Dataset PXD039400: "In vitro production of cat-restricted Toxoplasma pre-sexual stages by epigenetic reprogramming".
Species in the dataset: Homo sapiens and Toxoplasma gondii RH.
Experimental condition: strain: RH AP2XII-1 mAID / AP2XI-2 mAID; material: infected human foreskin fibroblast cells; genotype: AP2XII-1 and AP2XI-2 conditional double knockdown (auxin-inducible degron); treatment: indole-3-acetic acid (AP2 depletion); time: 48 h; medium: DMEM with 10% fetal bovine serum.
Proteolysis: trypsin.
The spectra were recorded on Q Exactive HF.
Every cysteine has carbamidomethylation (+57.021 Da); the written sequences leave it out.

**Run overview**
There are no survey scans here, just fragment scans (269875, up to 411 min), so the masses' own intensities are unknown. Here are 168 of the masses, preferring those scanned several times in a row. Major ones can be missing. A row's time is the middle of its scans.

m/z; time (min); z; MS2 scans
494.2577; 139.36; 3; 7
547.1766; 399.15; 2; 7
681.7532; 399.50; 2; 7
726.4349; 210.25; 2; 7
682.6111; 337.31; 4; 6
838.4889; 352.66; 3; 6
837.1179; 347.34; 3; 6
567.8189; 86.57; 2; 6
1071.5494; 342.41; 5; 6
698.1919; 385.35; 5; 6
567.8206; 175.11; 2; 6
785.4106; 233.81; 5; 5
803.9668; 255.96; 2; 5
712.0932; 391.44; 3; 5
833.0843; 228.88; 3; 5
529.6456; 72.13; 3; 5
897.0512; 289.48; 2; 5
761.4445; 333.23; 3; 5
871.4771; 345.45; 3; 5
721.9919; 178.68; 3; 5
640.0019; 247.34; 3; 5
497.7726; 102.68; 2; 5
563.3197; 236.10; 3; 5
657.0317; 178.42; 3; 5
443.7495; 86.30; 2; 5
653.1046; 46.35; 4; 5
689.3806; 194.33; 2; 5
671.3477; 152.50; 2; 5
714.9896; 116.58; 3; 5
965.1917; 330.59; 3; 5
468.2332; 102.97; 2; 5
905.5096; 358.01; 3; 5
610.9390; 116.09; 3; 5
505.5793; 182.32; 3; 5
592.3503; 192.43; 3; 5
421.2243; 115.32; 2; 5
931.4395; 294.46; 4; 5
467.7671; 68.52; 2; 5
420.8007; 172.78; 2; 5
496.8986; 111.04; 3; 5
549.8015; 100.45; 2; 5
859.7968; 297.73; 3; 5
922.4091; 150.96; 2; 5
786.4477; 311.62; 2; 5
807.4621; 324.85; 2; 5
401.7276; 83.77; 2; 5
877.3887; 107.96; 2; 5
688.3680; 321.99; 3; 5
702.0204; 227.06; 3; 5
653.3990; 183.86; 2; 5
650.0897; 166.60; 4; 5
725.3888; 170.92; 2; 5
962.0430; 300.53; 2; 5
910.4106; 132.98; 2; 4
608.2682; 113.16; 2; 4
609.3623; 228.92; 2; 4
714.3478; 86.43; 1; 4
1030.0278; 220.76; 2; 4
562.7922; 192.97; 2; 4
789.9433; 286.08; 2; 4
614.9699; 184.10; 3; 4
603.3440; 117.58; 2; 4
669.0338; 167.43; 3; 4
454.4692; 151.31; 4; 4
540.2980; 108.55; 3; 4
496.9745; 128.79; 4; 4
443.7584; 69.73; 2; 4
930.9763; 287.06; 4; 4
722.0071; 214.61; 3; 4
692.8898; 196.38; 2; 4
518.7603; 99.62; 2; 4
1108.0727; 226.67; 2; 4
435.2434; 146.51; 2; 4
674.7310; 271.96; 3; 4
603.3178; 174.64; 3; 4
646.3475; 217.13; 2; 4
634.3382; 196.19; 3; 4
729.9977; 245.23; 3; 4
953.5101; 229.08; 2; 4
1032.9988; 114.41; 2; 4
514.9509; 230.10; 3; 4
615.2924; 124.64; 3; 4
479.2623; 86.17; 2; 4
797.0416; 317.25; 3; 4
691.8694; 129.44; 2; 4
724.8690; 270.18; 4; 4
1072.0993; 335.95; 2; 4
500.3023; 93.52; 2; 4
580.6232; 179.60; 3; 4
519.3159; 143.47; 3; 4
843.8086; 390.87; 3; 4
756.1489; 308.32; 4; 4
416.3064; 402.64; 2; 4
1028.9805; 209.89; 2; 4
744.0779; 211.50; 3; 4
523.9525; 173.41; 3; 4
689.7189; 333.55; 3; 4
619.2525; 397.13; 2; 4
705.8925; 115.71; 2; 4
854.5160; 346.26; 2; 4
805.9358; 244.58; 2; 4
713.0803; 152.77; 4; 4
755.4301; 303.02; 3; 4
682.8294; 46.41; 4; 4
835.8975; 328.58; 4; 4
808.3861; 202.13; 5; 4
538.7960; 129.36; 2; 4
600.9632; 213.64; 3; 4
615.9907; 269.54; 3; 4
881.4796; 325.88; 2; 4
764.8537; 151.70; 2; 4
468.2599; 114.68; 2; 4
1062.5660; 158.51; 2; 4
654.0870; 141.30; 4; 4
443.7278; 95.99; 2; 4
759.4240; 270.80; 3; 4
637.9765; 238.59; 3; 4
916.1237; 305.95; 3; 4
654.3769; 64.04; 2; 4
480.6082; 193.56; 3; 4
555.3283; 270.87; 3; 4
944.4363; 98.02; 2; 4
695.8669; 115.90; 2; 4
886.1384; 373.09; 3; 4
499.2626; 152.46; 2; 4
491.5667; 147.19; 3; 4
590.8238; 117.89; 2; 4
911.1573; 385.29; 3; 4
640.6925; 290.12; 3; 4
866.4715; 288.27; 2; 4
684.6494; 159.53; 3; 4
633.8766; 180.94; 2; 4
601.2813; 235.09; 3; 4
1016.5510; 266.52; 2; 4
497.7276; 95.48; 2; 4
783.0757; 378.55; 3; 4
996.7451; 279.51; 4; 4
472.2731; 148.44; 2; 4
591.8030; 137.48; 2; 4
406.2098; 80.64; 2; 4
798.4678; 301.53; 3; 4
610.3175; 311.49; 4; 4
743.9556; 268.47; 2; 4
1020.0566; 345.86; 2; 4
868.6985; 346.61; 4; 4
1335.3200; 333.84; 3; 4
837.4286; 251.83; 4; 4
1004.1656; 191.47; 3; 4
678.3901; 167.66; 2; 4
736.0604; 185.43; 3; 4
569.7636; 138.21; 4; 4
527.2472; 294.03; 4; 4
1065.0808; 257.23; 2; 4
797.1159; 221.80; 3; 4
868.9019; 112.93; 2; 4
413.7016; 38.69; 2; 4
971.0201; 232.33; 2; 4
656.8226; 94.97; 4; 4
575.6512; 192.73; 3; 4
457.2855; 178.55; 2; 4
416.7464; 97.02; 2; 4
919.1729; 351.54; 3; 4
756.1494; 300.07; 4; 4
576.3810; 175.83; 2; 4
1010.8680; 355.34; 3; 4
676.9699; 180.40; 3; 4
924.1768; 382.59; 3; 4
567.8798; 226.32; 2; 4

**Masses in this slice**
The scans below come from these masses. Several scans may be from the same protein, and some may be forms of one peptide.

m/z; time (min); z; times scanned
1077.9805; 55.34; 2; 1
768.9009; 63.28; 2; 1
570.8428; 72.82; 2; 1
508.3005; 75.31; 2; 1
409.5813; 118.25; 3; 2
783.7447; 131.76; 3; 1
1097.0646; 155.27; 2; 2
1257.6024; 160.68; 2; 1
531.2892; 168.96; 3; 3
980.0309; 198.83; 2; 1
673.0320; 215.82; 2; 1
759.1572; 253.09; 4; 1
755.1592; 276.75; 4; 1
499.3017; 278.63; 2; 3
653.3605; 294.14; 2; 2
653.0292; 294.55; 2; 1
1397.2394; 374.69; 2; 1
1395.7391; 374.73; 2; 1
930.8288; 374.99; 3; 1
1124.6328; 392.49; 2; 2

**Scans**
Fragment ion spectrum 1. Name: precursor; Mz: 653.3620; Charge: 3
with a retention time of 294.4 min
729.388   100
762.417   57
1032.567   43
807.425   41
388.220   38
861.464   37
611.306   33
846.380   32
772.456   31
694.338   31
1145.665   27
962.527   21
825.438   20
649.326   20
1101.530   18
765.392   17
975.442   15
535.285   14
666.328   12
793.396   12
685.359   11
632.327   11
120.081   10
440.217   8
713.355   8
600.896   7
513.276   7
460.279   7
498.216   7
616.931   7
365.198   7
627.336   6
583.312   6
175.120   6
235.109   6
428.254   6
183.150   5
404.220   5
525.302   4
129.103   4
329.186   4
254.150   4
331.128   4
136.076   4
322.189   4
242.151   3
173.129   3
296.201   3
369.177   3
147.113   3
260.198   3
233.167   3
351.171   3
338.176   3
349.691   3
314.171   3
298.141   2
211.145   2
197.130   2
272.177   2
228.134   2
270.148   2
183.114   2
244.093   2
Fragment ions:
147.113  y1
388.220  y4
535.285  y5
649.326  y6
762.417  y7
962.527  y9
211.145  b2
611.306  b6
825.438  b8
129.103  y1-18
807.425  b8-18
183.150  a2
583.312  a6
298.141  internal PEA
314.171  internal AEL
369.177  internal PEAA
428.254  internal TVLN
120.081  imm(F)
Plausible peptides:
- LPEAAELTVATVLNFPSGK via the M+1 peak: 99%

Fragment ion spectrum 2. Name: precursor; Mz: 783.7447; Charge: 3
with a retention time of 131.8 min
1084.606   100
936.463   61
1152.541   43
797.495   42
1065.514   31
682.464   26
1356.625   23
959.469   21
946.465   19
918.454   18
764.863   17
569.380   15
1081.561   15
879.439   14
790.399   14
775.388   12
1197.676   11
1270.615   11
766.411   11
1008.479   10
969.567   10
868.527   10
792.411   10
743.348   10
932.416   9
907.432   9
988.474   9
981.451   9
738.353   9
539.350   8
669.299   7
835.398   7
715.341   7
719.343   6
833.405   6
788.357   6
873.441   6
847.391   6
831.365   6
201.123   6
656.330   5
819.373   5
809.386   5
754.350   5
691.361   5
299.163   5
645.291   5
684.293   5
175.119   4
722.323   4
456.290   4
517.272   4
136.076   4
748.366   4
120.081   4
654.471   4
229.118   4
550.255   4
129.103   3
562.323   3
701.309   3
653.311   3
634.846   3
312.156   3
Fragment ions:
562.323  y5
691.361  y6
792.411  y7
879.439  y8
936.463  y9
1065.514  y10
1152.541  y11
456.290  b4
569.380  b5
682.464  b6
797.495  b7
868.527  b8
969.567  b9
1084.606  b10
1197.676  b11
129.103  y1-18
775.388  y7-17
918.454  y9-18
654.471  a6
201.123  internal IS
229.118  internal ID
Plausible peptides:
- RVISLIDATDLSEGSTEQSVTK: 99%

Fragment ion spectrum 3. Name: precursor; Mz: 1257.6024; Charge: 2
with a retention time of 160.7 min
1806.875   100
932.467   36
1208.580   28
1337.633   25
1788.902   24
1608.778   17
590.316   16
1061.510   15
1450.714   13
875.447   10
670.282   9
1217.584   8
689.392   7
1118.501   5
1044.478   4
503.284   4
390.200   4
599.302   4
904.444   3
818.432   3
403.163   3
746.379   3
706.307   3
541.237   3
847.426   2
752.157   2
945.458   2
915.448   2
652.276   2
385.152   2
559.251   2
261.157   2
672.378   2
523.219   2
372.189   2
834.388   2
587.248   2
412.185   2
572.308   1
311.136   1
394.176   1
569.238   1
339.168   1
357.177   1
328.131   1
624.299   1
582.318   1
Fragment ions: none made
Plausible peptides: no reliable match

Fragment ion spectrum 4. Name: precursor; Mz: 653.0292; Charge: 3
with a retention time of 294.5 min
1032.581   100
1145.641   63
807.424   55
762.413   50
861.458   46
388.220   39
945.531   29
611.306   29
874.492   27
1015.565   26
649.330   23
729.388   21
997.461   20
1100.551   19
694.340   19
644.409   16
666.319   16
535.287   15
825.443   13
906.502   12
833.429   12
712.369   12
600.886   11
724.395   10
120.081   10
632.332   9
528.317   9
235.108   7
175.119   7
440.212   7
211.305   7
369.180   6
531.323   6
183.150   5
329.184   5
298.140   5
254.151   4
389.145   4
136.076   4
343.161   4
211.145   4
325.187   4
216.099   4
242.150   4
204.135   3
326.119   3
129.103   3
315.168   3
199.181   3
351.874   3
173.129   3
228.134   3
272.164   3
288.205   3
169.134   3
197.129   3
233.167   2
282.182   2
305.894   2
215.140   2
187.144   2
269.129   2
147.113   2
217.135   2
Fragment ions:
147.113  y1
204.135  y2
388.220  y4
535.287  y5
649.330  y6
762.413  y7
211.145  b2
611.306  b6
724.395  b7
825.443  b8
129.103  y1-18
1015.565  y10-18
807.424  b8-18
906.502  b9-18
183.150  a2
298.140  internal PEA
369.180  internal PEAA
120.081  imm(F)
Plausible peptides:
- LPEAAELTVATVLNFPSGK: 99%

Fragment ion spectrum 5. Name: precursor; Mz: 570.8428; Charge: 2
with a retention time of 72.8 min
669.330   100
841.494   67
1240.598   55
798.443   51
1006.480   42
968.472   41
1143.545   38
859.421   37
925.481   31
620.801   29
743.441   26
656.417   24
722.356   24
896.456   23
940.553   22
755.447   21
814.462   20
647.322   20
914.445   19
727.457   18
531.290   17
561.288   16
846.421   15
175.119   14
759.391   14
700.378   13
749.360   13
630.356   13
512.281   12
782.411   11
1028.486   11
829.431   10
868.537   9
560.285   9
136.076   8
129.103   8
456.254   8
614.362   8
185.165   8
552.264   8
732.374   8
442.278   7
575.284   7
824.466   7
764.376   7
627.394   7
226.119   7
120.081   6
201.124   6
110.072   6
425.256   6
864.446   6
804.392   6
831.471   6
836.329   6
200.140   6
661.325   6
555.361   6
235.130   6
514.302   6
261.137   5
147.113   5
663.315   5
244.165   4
Fragment ions:
175.119  y1
442.278  y4
555.361  y5
656.417  y6
727.457  y7
841.494  y8
940.553  y9
201.124  b2
425.256  y4-17
824.466  y8-17
Plausible peptides:
- VTVNATLPAVR: 99%
Likely co-fragmented peptide: VLSAPPHFHFGQTNR, 3+, precursor 569.96. Ions: y6 722.356, y7 859.421, y9 1143.545, y10 1240.598

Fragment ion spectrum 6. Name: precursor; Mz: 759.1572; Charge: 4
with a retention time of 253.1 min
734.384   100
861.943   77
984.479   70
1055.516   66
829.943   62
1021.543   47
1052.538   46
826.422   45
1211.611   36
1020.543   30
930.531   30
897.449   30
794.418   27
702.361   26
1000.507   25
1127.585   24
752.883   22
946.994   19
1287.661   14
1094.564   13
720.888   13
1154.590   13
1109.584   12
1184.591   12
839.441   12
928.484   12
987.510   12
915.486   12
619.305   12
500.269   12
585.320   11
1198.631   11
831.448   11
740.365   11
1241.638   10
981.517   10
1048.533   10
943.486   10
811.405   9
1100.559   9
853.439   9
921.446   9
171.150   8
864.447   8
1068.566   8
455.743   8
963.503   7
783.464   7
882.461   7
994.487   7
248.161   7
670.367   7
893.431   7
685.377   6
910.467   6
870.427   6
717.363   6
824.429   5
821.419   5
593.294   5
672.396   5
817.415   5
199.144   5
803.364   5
Fragment ions:
248.161  y2
702.361  y12^2+
752.883  y13^2+
826.422  y14^2+
861.943  y15^2+
946.994  y17^2+
1052.538  y19^2+
734.384  y26^4+
199.144  b2
783.464  b7
930.531  b8
1198.631  b11
853.439  b23^3+
672.396  y6-64
670.367  y12-64^2+
720.888  y13-64^2+
794.418  y14-64^2+
817.415  y14-18^2+
829.943  y15-64^2+
1020.543  y19-64^2+
1048.533  b19-18^2+
171.150  a2
Plausible peptides:
- VVLDKLDFPNGLAFTPDRDAILM(+15.99)VETK: 90%

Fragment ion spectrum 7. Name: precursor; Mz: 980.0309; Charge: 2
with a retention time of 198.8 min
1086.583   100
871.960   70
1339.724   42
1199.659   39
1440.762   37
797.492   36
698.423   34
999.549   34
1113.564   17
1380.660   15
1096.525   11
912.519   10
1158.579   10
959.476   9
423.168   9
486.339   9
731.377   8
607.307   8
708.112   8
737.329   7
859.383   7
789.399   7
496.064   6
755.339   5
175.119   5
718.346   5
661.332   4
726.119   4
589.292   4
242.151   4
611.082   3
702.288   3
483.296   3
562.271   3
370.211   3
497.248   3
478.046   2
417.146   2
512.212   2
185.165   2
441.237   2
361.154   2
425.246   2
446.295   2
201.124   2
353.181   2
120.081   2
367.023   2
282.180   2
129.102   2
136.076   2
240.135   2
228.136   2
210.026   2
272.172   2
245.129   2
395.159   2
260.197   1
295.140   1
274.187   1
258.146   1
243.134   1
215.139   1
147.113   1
Fragment ions:
175.119  y1
274.187  y2
486.339  y4
698.423  y6
797.492  y7
912.519  y8
999.549  y9
1086.583  y10
1199.659  y11
1339.724  y13-64
185.165  a2
201.124  internal LS
215.139  internal LE-28
243.134  internal LE
Plausible peptides:
- VILETGM(+15.99)LSSDVPDLVVR: 99%

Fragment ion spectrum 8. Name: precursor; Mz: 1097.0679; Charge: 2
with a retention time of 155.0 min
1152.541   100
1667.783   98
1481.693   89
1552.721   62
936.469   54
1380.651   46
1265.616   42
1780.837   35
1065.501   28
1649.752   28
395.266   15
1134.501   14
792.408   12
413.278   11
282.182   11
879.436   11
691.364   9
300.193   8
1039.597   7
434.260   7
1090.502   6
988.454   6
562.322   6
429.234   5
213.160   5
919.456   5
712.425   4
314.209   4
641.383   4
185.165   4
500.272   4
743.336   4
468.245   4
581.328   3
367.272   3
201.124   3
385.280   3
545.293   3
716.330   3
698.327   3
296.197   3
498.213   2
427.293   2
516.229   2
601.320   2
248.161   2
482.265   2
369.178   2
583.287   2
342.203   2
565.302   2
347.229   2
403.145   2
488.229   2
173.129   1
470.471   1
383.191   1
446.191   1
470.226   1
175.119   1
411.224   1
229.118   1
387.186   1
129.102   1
Relative to scan 2, the neutral mass is about 156.09 Da lighter. Shared peaks include that scan's y5, y6, y7, y8, y9, y10 and y11. Moved by the same mass: scan 2's b4 to 300.193 (b3 here), b5 to 413.278 (b4 here), b8 to 712.425 (b7 here).
Fragment ions:
248.161  y2
347.229  y3
434.260  y4
562.322  y5
691.364  y6
792.408  y7
879.436  y8
936.469  y9
1065.501  y10
1152.541  y11
1265.616  y12
1380.651  y13
1481.693  y14
1552.721  y15
1667.783  y16
1780.837  y17
213.160  b2
300.193  b3
413.278  b4
641.383  b6
712.425  b7
129.102  y1-18
545.293  y5-17
1649.752  y16-18
282.182  b3-18
395.266  b4-18
185.165  a2
385.280  a4
173.129  internal IS-28
201.124  internal IS
229.118  internal ID
296.197  internal ISL-18
314.209  internal ISL
342.203  internal LID
387.186  internal LSEG
403.145  internal DATD
427.293  internal ISLI
429.234  internal SLID
446.191  internal STEQ
Plausible peptides:
- VISLIDATDLSEGSTEQSVTK: 99%

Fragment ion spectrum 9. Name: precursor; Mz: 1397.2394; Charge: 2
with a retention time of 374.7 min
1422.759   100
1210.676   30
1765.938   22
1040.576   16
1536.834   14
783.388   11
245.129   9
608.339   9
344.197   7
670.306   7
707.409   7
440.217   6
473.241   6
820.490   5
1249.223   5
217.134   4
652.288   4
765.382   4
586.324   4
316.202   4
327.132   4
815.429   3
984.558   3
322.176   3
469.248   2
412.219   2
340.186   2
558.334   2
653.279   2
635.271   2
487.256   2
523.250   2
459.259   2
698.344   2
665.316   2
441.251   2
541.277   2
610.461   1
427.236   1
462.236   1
Fragment ions:
608.339  y6
707.409  y7
820.490  y8
1040.576  y10
1210.676  y12
1422.759  y14
1765.938  y17
340.186  b3
487.256  b4
586.324  b5
322.176  b3-18
469.248  b4-18
459.259  a4
217.134  internal PF-28
245.129  internal PF
327.132  internal PDN
344.197  internal PFV
441.251  internal PFVP
670.306  internal PDNITE
Plausible peptides:
- ELPFVPDNITELPDGLGYLVGSAFVK via the M+3 peak: 80%
- ELPFVPDN(+0.98)ITELPDGLGYLVGSAFVK via the M+2 peak: 5%
Either deamidation, or the instrument picked a heavier isotope.

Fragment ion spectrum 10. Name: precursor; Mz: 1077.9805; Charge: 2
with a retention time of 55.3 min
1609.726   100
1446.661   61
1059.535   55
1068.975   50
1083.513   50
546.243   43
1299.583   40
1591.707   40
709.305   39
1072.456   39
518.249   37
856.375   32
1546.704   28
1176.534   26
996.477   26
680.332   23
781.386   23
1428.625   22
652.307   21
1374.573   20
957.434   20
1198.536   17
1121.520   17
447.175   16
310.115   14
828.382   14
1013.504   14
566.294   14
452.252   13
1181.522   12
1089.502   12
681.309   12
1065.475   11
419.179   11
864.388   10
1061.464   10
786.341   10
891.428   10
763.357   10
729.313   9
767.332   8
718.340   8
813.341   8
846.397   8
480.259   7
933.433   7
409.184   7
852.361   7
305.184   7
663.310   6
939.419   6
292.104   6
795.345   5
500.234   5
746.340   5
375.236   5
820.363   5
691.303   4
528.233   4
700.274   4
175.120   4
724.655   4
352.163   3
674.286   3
Fragment ions:
305.184  y3
452.252  y4
566.294  y5
680.332  y6
781.386  y7
996.477  y9
1083.513  y10
1198.536  y11
1299.583  y12
1446.661  y13
1609.726  y14
310.115  b3
447.175  b4
546.243  b5
709.305  b6
856.375  b7
957.434  b8
1072.456  b9
1374.573  b12
795.345  b14^2+
852.361  b15^2+
663.310  y6-17
891.428  y8-18
1181.522  y11-17
1591.707  y14-18
292.104  b3-18
528.233  b5-18
691.303  b6-18
939.419  b8-18
729.313  b13-18^2+
419.179  a4
518.249  a5
681.309  a6
828.382  a7
1068.975  p-18^2+
352.163  internal DHV
409.184  internal GDHV
Plausible peptides:
- HGDHVYFTDSSQTNNFGTK: 99%

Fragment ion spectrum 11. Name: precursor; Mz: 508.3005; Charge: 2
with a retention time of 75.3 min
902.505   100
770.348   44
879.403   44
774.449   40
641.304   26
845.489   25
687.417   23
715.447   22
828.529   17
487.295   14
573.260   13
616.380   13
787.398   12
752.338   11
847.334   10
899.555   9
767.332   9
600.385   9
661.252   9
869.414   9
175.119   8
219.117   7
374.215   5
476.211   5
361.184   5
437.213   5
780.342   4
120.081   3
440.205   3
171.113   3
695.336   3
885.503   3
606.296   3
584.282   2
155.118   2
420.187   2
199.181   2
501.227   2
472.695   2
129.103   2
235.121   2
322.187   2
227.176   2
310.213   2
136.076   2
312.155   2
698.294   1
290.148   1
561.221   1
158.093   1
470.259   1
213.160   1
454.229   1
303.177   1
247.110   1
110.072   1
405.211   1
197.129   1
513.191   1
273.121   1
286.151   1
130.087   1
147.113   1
Fragment ions:
175.119  y1
303.177  y3
374.215  y4
487.295  y5
600.385  y6
687.417  y7
774.449  y8
845.489  y9
902.505  y10
171.113  b2
158.093  y1-17
286.151  y3-17
199.181  internal LL-28
227.176  internal LL
Plausible peptides:
- IGASSLLAGAR: 99%
Likely co-fragmented peptide: M(+15.99)VEGFFDR, 2+, precursor 508.73. Ions: b2 247.110, y2 290.148, y3 437.213, y4 584.282, y5 641.304, y6 770.348, y7 869.414

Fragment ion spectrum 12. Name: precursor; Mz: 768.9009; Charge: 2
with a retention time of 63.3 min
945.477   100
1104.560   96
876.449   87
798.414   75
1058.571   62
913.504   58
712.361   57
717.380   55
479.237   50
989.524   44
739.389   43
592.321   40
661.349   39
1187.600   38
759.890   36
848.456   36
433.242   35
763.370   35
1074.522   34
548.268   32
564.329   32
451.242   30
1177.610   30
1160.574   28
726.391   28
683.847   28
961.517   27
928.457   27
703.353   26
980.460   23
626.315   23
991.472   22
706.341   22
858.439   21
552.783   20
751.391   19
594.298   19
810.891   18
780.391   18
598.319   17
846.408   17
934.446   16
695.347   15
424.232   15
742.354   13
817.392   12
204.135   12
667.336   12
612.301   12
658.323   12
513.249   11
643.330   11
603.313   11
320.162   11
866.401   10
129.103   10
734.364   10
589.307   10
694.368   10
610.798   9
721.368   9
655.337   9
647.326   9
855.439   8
Fragment ions:
204.135  y2
433.242  y4
548.268  y5
661.349  y6
798.414  y7
945.477  y8
1058.571  y9
598.319  y10^2+
655.337  y12^2+
683.847  y13^2+
712.361  y14^2+
479.237  b6
592.321  b7
739.389  b8
876.449  b9
989.524  b10
1104.560  b11
552.783  b11^2+
603.313  b12^2+
667.336  b13^2+
129.103  y1-18
928.457  y8-17
1177.610  y10-18
589.307  y10-18^2+
703.353  y14-18^2+
858.439  b9-18
1187.600  b12-18
594.298  b12-18^2+
451.242  a6
564.329  a7
848.456  a9
759.890  p-18^2+
513.249  internal FHLD
Plausible peptides:
- IGGGGHLFHLDTQGK: 99%

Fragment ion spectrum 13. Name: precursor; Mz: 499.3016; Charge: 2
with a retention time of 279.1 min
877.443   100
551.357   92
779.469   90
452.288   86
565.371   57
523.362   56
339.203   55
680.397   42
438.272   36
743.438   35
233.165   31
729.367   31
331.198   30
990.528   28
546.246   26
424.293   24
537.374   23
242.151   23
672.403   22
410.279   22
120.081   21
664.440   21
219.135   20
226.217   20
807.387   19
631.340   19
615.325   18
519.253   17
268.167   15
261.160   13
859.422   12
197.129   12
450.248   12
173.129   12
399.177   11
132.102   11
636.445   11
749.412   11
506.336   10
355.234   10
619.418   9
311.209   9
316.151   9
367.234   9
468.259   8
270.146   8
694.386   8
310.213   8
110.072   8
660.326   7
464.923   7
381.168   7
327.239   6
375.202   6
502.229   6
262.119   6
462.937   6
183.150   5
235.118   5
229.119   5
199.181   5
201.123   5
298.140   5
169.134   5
Fragment ions:
132.102  y1
219.135  y2
197.129  b2
310.213  b3
367.234  b4
438.272  b5
551.357  b6
664.440  b7
779.469  b8
201.123  y2-18
316.151  y3-18
169.134  a2
410.279  a5
523.362  a6
636.445  a7
242.151  internal LGA
268.167  internal PLG
339.203  internal PLGA
355.234  internal LGAL
452.288  internal PLGAL
565.371  internal PLGALL
Plausible peptides:
- VPLGALLDSI: 99%

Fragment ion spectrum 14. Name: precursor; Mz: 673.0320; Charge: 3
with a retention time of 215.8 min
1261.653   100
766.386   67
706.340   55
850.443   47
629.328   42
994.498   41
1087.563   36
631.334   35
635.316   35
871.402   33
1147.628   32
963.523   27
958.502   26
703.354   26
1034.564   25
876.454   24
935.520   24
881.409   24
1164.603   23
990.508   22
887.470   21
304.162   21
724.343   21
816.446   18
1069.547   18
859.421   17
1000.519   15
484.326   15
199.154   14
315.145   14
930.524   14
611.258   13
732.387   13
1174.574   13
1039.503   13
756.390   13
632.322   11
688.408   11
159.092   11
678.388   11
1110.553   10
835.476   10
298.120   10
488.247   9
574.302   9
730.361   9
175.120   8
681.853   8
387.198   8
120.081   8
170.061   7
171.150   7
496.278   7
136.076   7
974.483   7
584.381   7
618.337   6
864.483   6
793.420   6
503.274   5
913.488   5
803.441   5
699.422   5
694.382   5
Fragment ions:
175.120  y1
387.198  y3
488.247  y4
635.316  y5
706.340  y6
876.454  y8
990.508  y9
1087.563  y10
930.524  b8
864.483  b16^2+
859.421  y8-17
1069.547  y10-18
913.488  b8-17
171.150  a2
120.081  imm(F)
Plausible peptides:
- VVLDKLDFPNGLAFTPDR: 99%
Likely co-fragmented peptide: WQIIDTPGILDHPLDER, 3+, precursor 673.35. Ions: y2 304.162, b2 315.145, y5 629.328, y6 766.386, y7 881.409, y8 994.498, y10 1164.603, y11 1261.653

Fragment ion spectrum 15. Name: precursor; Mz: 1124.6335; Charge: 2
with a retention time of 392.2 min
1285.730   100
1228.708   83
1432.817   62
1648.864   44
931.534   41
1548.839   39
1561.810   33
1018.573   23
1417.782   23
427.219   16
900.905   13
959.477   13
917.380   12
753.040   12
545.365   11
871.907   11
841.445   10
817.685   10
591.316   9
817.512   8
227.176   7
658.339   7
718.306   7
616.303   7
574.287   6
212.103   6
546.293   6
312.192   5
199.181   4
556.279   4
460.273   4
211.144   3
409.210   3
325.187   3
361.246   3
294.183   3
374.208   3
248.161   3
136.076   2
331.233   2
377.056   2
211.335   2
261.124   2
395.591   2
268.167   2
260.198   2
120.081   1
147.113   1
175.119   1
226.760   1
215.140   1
Fragment ions:
147.113  y1
248.161  y2
361.246  y3
545.365  y5
931.534  y9
1018.573  y10
1228.708  y12
1285.730  y13
1432.817  y14
1648.864  y16
227.176  b2
199.181  a2
211.144  internal PL
215.140  internal LT
261.124  internal YP
268.167  internal GPL
294.183  internal PLT-18
312.192  internal PLT
374.208  internal LYP
427.219  internal PLTD
574.287  internal PLTDF
120.081  imm(F)
136.076  imm(Y)
Plausible peptides:
- ILYPLTDFGPLSSALDALLTK: 99%

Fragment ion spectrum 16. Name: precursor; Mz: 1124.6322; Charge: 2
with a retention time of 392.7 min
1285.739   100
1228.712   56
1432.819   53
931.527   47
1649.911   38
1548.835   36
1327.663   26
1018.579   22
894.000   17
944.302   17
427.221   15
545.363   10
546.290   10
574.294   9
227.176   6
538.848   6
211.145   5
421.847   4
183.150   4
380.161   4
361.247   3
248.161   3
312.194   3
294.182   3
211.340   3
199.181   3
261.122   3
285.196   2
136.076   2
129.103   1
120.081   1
The same precursor as scan 15. The peaks in common include that scan's b2, y2, y3, y5, y10, y12, y13 and y14.
Fragment ions:
248.161  y2
361.247  y3
545.363  y5
1018.579  y10
1228.712  y12
1285.739  y13
1432.819  y14
227.176  b2
129.103  y1-18
199.181  a2
183.150  internal PL-28
211.145  internal PL
261.122  internal YP
294.182  internal PLT-18
312.194  internal PLT
427.221  internal PLTD
120.081  imm(F)
136.076  imm(Y)
Plausible peptides:
- ILYPLTDFGPLSSALDALLTK: 90%

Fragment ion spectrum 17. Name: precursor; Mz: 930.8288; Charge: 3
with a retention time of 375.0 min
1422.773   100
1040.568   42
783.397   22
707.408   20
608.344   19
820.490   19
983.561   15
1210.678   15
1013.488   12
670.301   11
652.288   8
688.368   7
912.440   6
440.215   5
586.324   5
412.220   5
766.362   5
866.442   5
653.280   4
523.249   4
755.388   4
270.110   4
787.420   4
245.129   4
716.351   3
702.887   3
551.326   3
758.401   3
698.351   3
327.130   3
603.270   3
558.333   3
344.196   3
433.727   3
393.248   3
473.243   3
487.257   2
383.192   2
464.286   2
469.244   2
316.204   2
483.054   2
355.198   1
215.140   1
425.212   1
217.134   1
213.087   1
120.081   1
Fragment ions:
393.248  y3
464.286  y4
551.326  y5
608.344  y6
707.408  y7
820.490  y8
983.561  y9
1040.568  y10
1210.678  y12
1422.773  y14
487.257  b4
586.324  b5
912.440  b8
702.887  y14-18^2+
469.244  b4-18
215.140  a2
213.087  internal PD
217.134  internal PF-28
245.129  internal PF
270.110  internal PDG
327.130  internal PDN
344.196  internal PFV
383.192  internal LPDG
440.215  internal PDNI
670.301  internal PDNITE
120.081  imm(F)
Plausible peptides:
- ELPFVPDNITELPDGLGYLVGSAFVK: 99%

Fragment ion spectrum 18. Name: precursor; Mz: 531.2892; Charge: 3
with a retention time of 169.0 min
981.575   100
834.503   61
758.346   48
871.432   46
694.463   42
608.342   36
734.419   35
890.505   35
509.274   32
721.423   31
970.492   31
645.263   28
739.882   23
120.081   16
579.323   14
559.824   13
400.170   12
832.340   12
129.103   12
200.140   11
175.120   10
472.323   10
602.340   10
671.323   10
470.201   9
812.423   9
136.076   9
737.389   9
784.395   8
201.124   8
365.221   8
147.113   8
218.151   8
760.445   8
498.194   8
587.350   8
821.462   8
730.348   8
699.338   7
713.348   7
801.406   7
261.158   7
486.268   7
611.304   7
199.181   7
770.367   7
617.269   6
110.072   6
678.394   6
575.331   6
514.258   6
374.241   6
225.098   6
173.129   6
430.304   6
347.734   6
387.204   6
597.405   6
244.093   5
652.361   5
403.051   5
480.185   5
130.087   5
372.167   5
Fragment ions:
147.113  y1
218.151  y2
365.221  y3
509.274  y5
608.342  y6
721.423  y7
834.503  y8
981.575  y9
559.824  y10^2+
739.882  y14^2+
201.124  b2
758.346  b7
871.432  b8
129.103  y1-18
130.087  y1-17
200.140  y2-18
173.129  a2
225.098  internal SH
372.167  internal SHF
110.072  imm(H)
120.081  imm(F)
Plausible peptides:
- LSADSHFLLVGSFAK: 99%

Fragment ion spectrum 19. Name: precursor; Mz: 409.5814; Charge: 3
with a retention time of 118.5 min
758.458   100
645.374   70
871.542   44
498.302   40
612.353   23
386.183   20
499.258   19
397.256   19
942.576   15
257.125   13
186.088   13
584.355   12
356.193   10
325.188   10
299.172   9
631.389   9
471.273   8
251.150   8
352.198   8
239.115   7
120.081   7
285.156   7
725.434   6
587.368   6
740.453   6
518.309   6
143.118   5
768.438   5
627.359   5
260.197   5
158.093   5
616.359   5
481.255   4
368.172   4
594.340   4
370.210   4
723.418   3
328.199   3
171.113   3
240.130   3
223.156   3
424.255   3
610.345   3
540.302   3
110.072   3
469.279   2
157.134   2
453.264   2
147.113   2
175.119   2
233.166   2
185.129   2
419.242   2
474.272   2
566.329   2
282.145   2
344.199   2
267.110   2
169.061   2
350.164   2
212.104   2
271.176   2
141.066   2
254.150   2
Fragment ions:
147.113  y1
260.197  y2
397.256  y3
498.302  y4
645.374  y5
758.458  y6
871.542  y7
942.576  y8
171.113  b2
285.156  b3
356.193  b4
469.279  b5
627.359  y5-18
740.453  y6-18
143.118  a2
328.199  a4
157.134  internal AL-28
158.093  internal AN-28
185.129  internal AL
186.088  internal AN
223.156  internal HL-28
239.115  internal TH
251.150  internal HL
257.125  internal ANA
299.172  internal NAL
352.198  internal THL
368.172  internal FTH-18
370.210  internal ANAL
386.183  internal FTH
110.072  imm(H)
120.081  imm(F)
Plausible peptides:
- VANALLFTHLK: 99%

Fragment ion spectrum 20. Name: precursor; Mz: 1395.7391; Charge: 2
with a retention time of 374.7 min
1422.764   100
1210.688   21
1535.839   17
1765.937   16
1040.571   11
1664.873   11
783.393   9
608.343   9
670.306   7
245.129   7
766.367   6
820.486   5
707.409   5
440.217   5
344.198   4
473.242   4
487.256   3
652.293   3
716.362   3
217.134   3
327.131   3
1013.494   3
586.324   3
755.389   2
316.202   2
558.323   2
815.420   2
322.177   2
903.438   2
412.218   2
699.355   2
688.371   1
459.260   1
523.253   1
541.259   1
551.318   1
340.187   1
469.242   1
The same neutral mass as scan 17, at another charge and at about the same time. The peaks in common include scan 17's b5, y5, y6, y7, y8, y10, y12 and y14.
Fragment ions:
551.318  y5
608.343  y6
707.409  y7
820.486  y8
1040.571  y10
1210.688  y12
1422.764  y14
1535.839  y15
1664.873  y16
1765.937  y17
340.187  b3
487.256  b4
586.324  b5
322.177  b3-18
469.242  b4-18
459.260  a4
217.134  internal PF-28
245.129  internal PF
327.131  internal PDN
344.198  internal PFV
440.217  internal PDNI
541.259  internal PDNIT
670.306  internal PDNITE
Plausible peptides:
- ELPFVPDNITELPDGLGYLVGSAFVK: 99%

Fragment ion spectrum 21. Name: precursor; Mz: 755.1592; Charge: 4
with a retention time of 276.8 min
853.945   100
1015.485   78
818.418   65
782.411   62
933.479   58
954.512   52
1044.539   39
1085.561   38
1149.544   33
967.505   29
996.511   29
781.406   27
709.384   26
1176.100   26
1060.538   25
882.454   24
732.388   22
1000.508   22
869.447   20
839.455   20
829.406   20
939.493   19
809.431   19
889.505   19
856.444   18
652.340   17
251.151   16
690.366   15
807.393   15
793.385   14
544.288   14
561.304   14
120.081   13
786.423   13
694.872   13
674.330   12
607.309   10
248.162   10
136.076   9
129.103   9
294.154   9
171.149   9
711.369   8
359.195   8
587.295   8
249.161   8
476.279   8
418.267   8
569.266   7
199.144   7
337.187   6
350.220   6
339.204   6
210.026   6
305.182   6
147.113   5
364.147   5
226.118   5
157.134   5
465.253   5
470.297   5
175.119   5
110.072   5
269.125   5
Against scan 6, the neutral mass is about 15.99 Da lighter. Shared peaks include that scan's b2 and y2. Shifted by that mass, divided by the ion's charge: that scan's y14^2+ to 818.418, y15^2+ to 853.945, y19^2+ to 1044.539.
Fragment ions:
147.113  y1
248.162  y2
476.279  y4
607.309  y5
818.418  y14^2+
853.945  y15^2+
1044.539  y19^2+
199.144  b2
129.103  y1-18
359.195  y3-18
809.431  y14-18^2+
171.149  a2
269.125  internal PNG
470.297  internal LDKL
120.081  imm(F)
Plausible peptides:
- VVLDKLDFPNGLAFTPDRDAILMVETK: 90%
Likely co-fragmented peptide: IHVNTSFTDVSEFLEHLM(+15.99)K, 3+, precursor 755.04. Ions: b2 251.151, b3 350.220, y4 544.288, b6 652.340, y6 786.423, b9 1015.485

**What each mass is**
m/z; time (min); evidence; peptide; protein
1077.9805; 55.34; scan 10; HGDHVYFTDSSQTNNFGTK; Strictosidine synthase subfamily protein (A0A7J6KBD1)
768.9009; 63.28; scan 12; IGGGGHLFHLDTQGK; Strictosidine synthase subfamily protein (A0A7J6KBD1)
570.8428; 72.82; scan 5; VTVNATLPAVR; Deoxyribose-phosphate aldolase (B9PHX6)
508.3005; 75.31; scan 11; IGASSLLAGAR; Deoxyribose-phosphate aldolase (B9PHX6)
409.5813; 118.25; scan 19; VANALLFTHLK; Strictosidine synthase subfamily protein (A0A7J6KBD1)
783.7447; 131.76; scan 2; RVISLIDATDLSEGSTEQSVTK; Deoxyribose-phosphate aldolase (B9PHX6)
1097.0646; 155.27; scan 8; VISLIDATDLSEGSTEQSVTK; Deoxyribose-phosphate aldolase (B9PHX6)
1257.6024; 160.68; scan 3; no label; -
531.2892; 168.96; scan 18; LSADSHFLLVGSFAK; Strictosidine synthase subfamily protein (A0A7J6KBD1)
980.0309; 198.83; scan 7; VILETGM(+15.99)LSSDVPDLVVR; Deoxyribose-phosphate aldolase (B9PHX6)
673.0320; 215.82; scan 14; VVLDKLDFPNGLAFTPDR; Strictosidine synthase subfamily protein (A0A7J6KBD1)
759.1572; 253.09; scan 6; VVLDKLDFPNGLAFTPDRDAILM(+15.99)VETK; Strictosidine synthase subfamily protein (A0A7J6KBD1)
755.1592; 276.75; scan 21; VVLDKLDFPNGLAFTPDRDAILMVETK; Strictosidine synthase subfamily protein (A0A7J6KBD1)
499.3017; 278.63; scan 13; VPLGALLDSI; Strictosidine synthase subfamily protein (A0A7J6KBD1)
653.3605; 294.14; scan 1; LPEAAELTVATVLNFPSGK via the M+1 peak; Deoxyribose-phosphate aldolase (B9PHX6)
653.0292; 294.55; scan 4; LPEAAELTVATVLNFPSGK; Deoxyribose-phosphate aldolase (B9PHX6)
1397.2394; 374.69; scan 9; ELPFVPDNITELPDGLGYLVGSAFVK via the M+3 peak (uncertain); Strictosidine synthase subfamily protein (A0A7J6KBD1)
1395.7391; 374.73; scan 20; ELPFVPDNITELPDGLGYLVGSAFVK; Strictosidine synthase subfamily protein (A0A7J6KBD1)
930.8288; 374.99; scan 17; ELPFVPDNITELPDGLGYLVGSAFVK; Strictosidine synthase subfamily protein (A0A7J6KBD1)
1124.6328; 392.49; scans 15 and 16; ILYPLTDFGPLSSALDALLTK; Strictosidine synthase subfamily protein (A0A7J6KBD1)

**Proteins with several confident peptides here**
- Scans 1, 2, 4, 5, 7, 8 and 11: 6 peptides of Deoxyribose-phosphate aldolase (BN1205_017930, B9PHX6, Toxoplasma gondii). These scans cover residues 15-36, 68-86, 145-162, 182-192 and 248-258 of its 262 residues.
- Scans 6, 9, 10, 12, 13, 14, 15, 16, 17, 18, 19, 20 and 21: 9 peptides of Strictosidine synthase subfamily protein (TGRH88_014320, A0A7J6KBD1, Toxoplasma gondii). These scans cover residues 204-222, 247-273, 296-321, 345-355, 360-395, 427-441 and 447-456 of its 456 residues.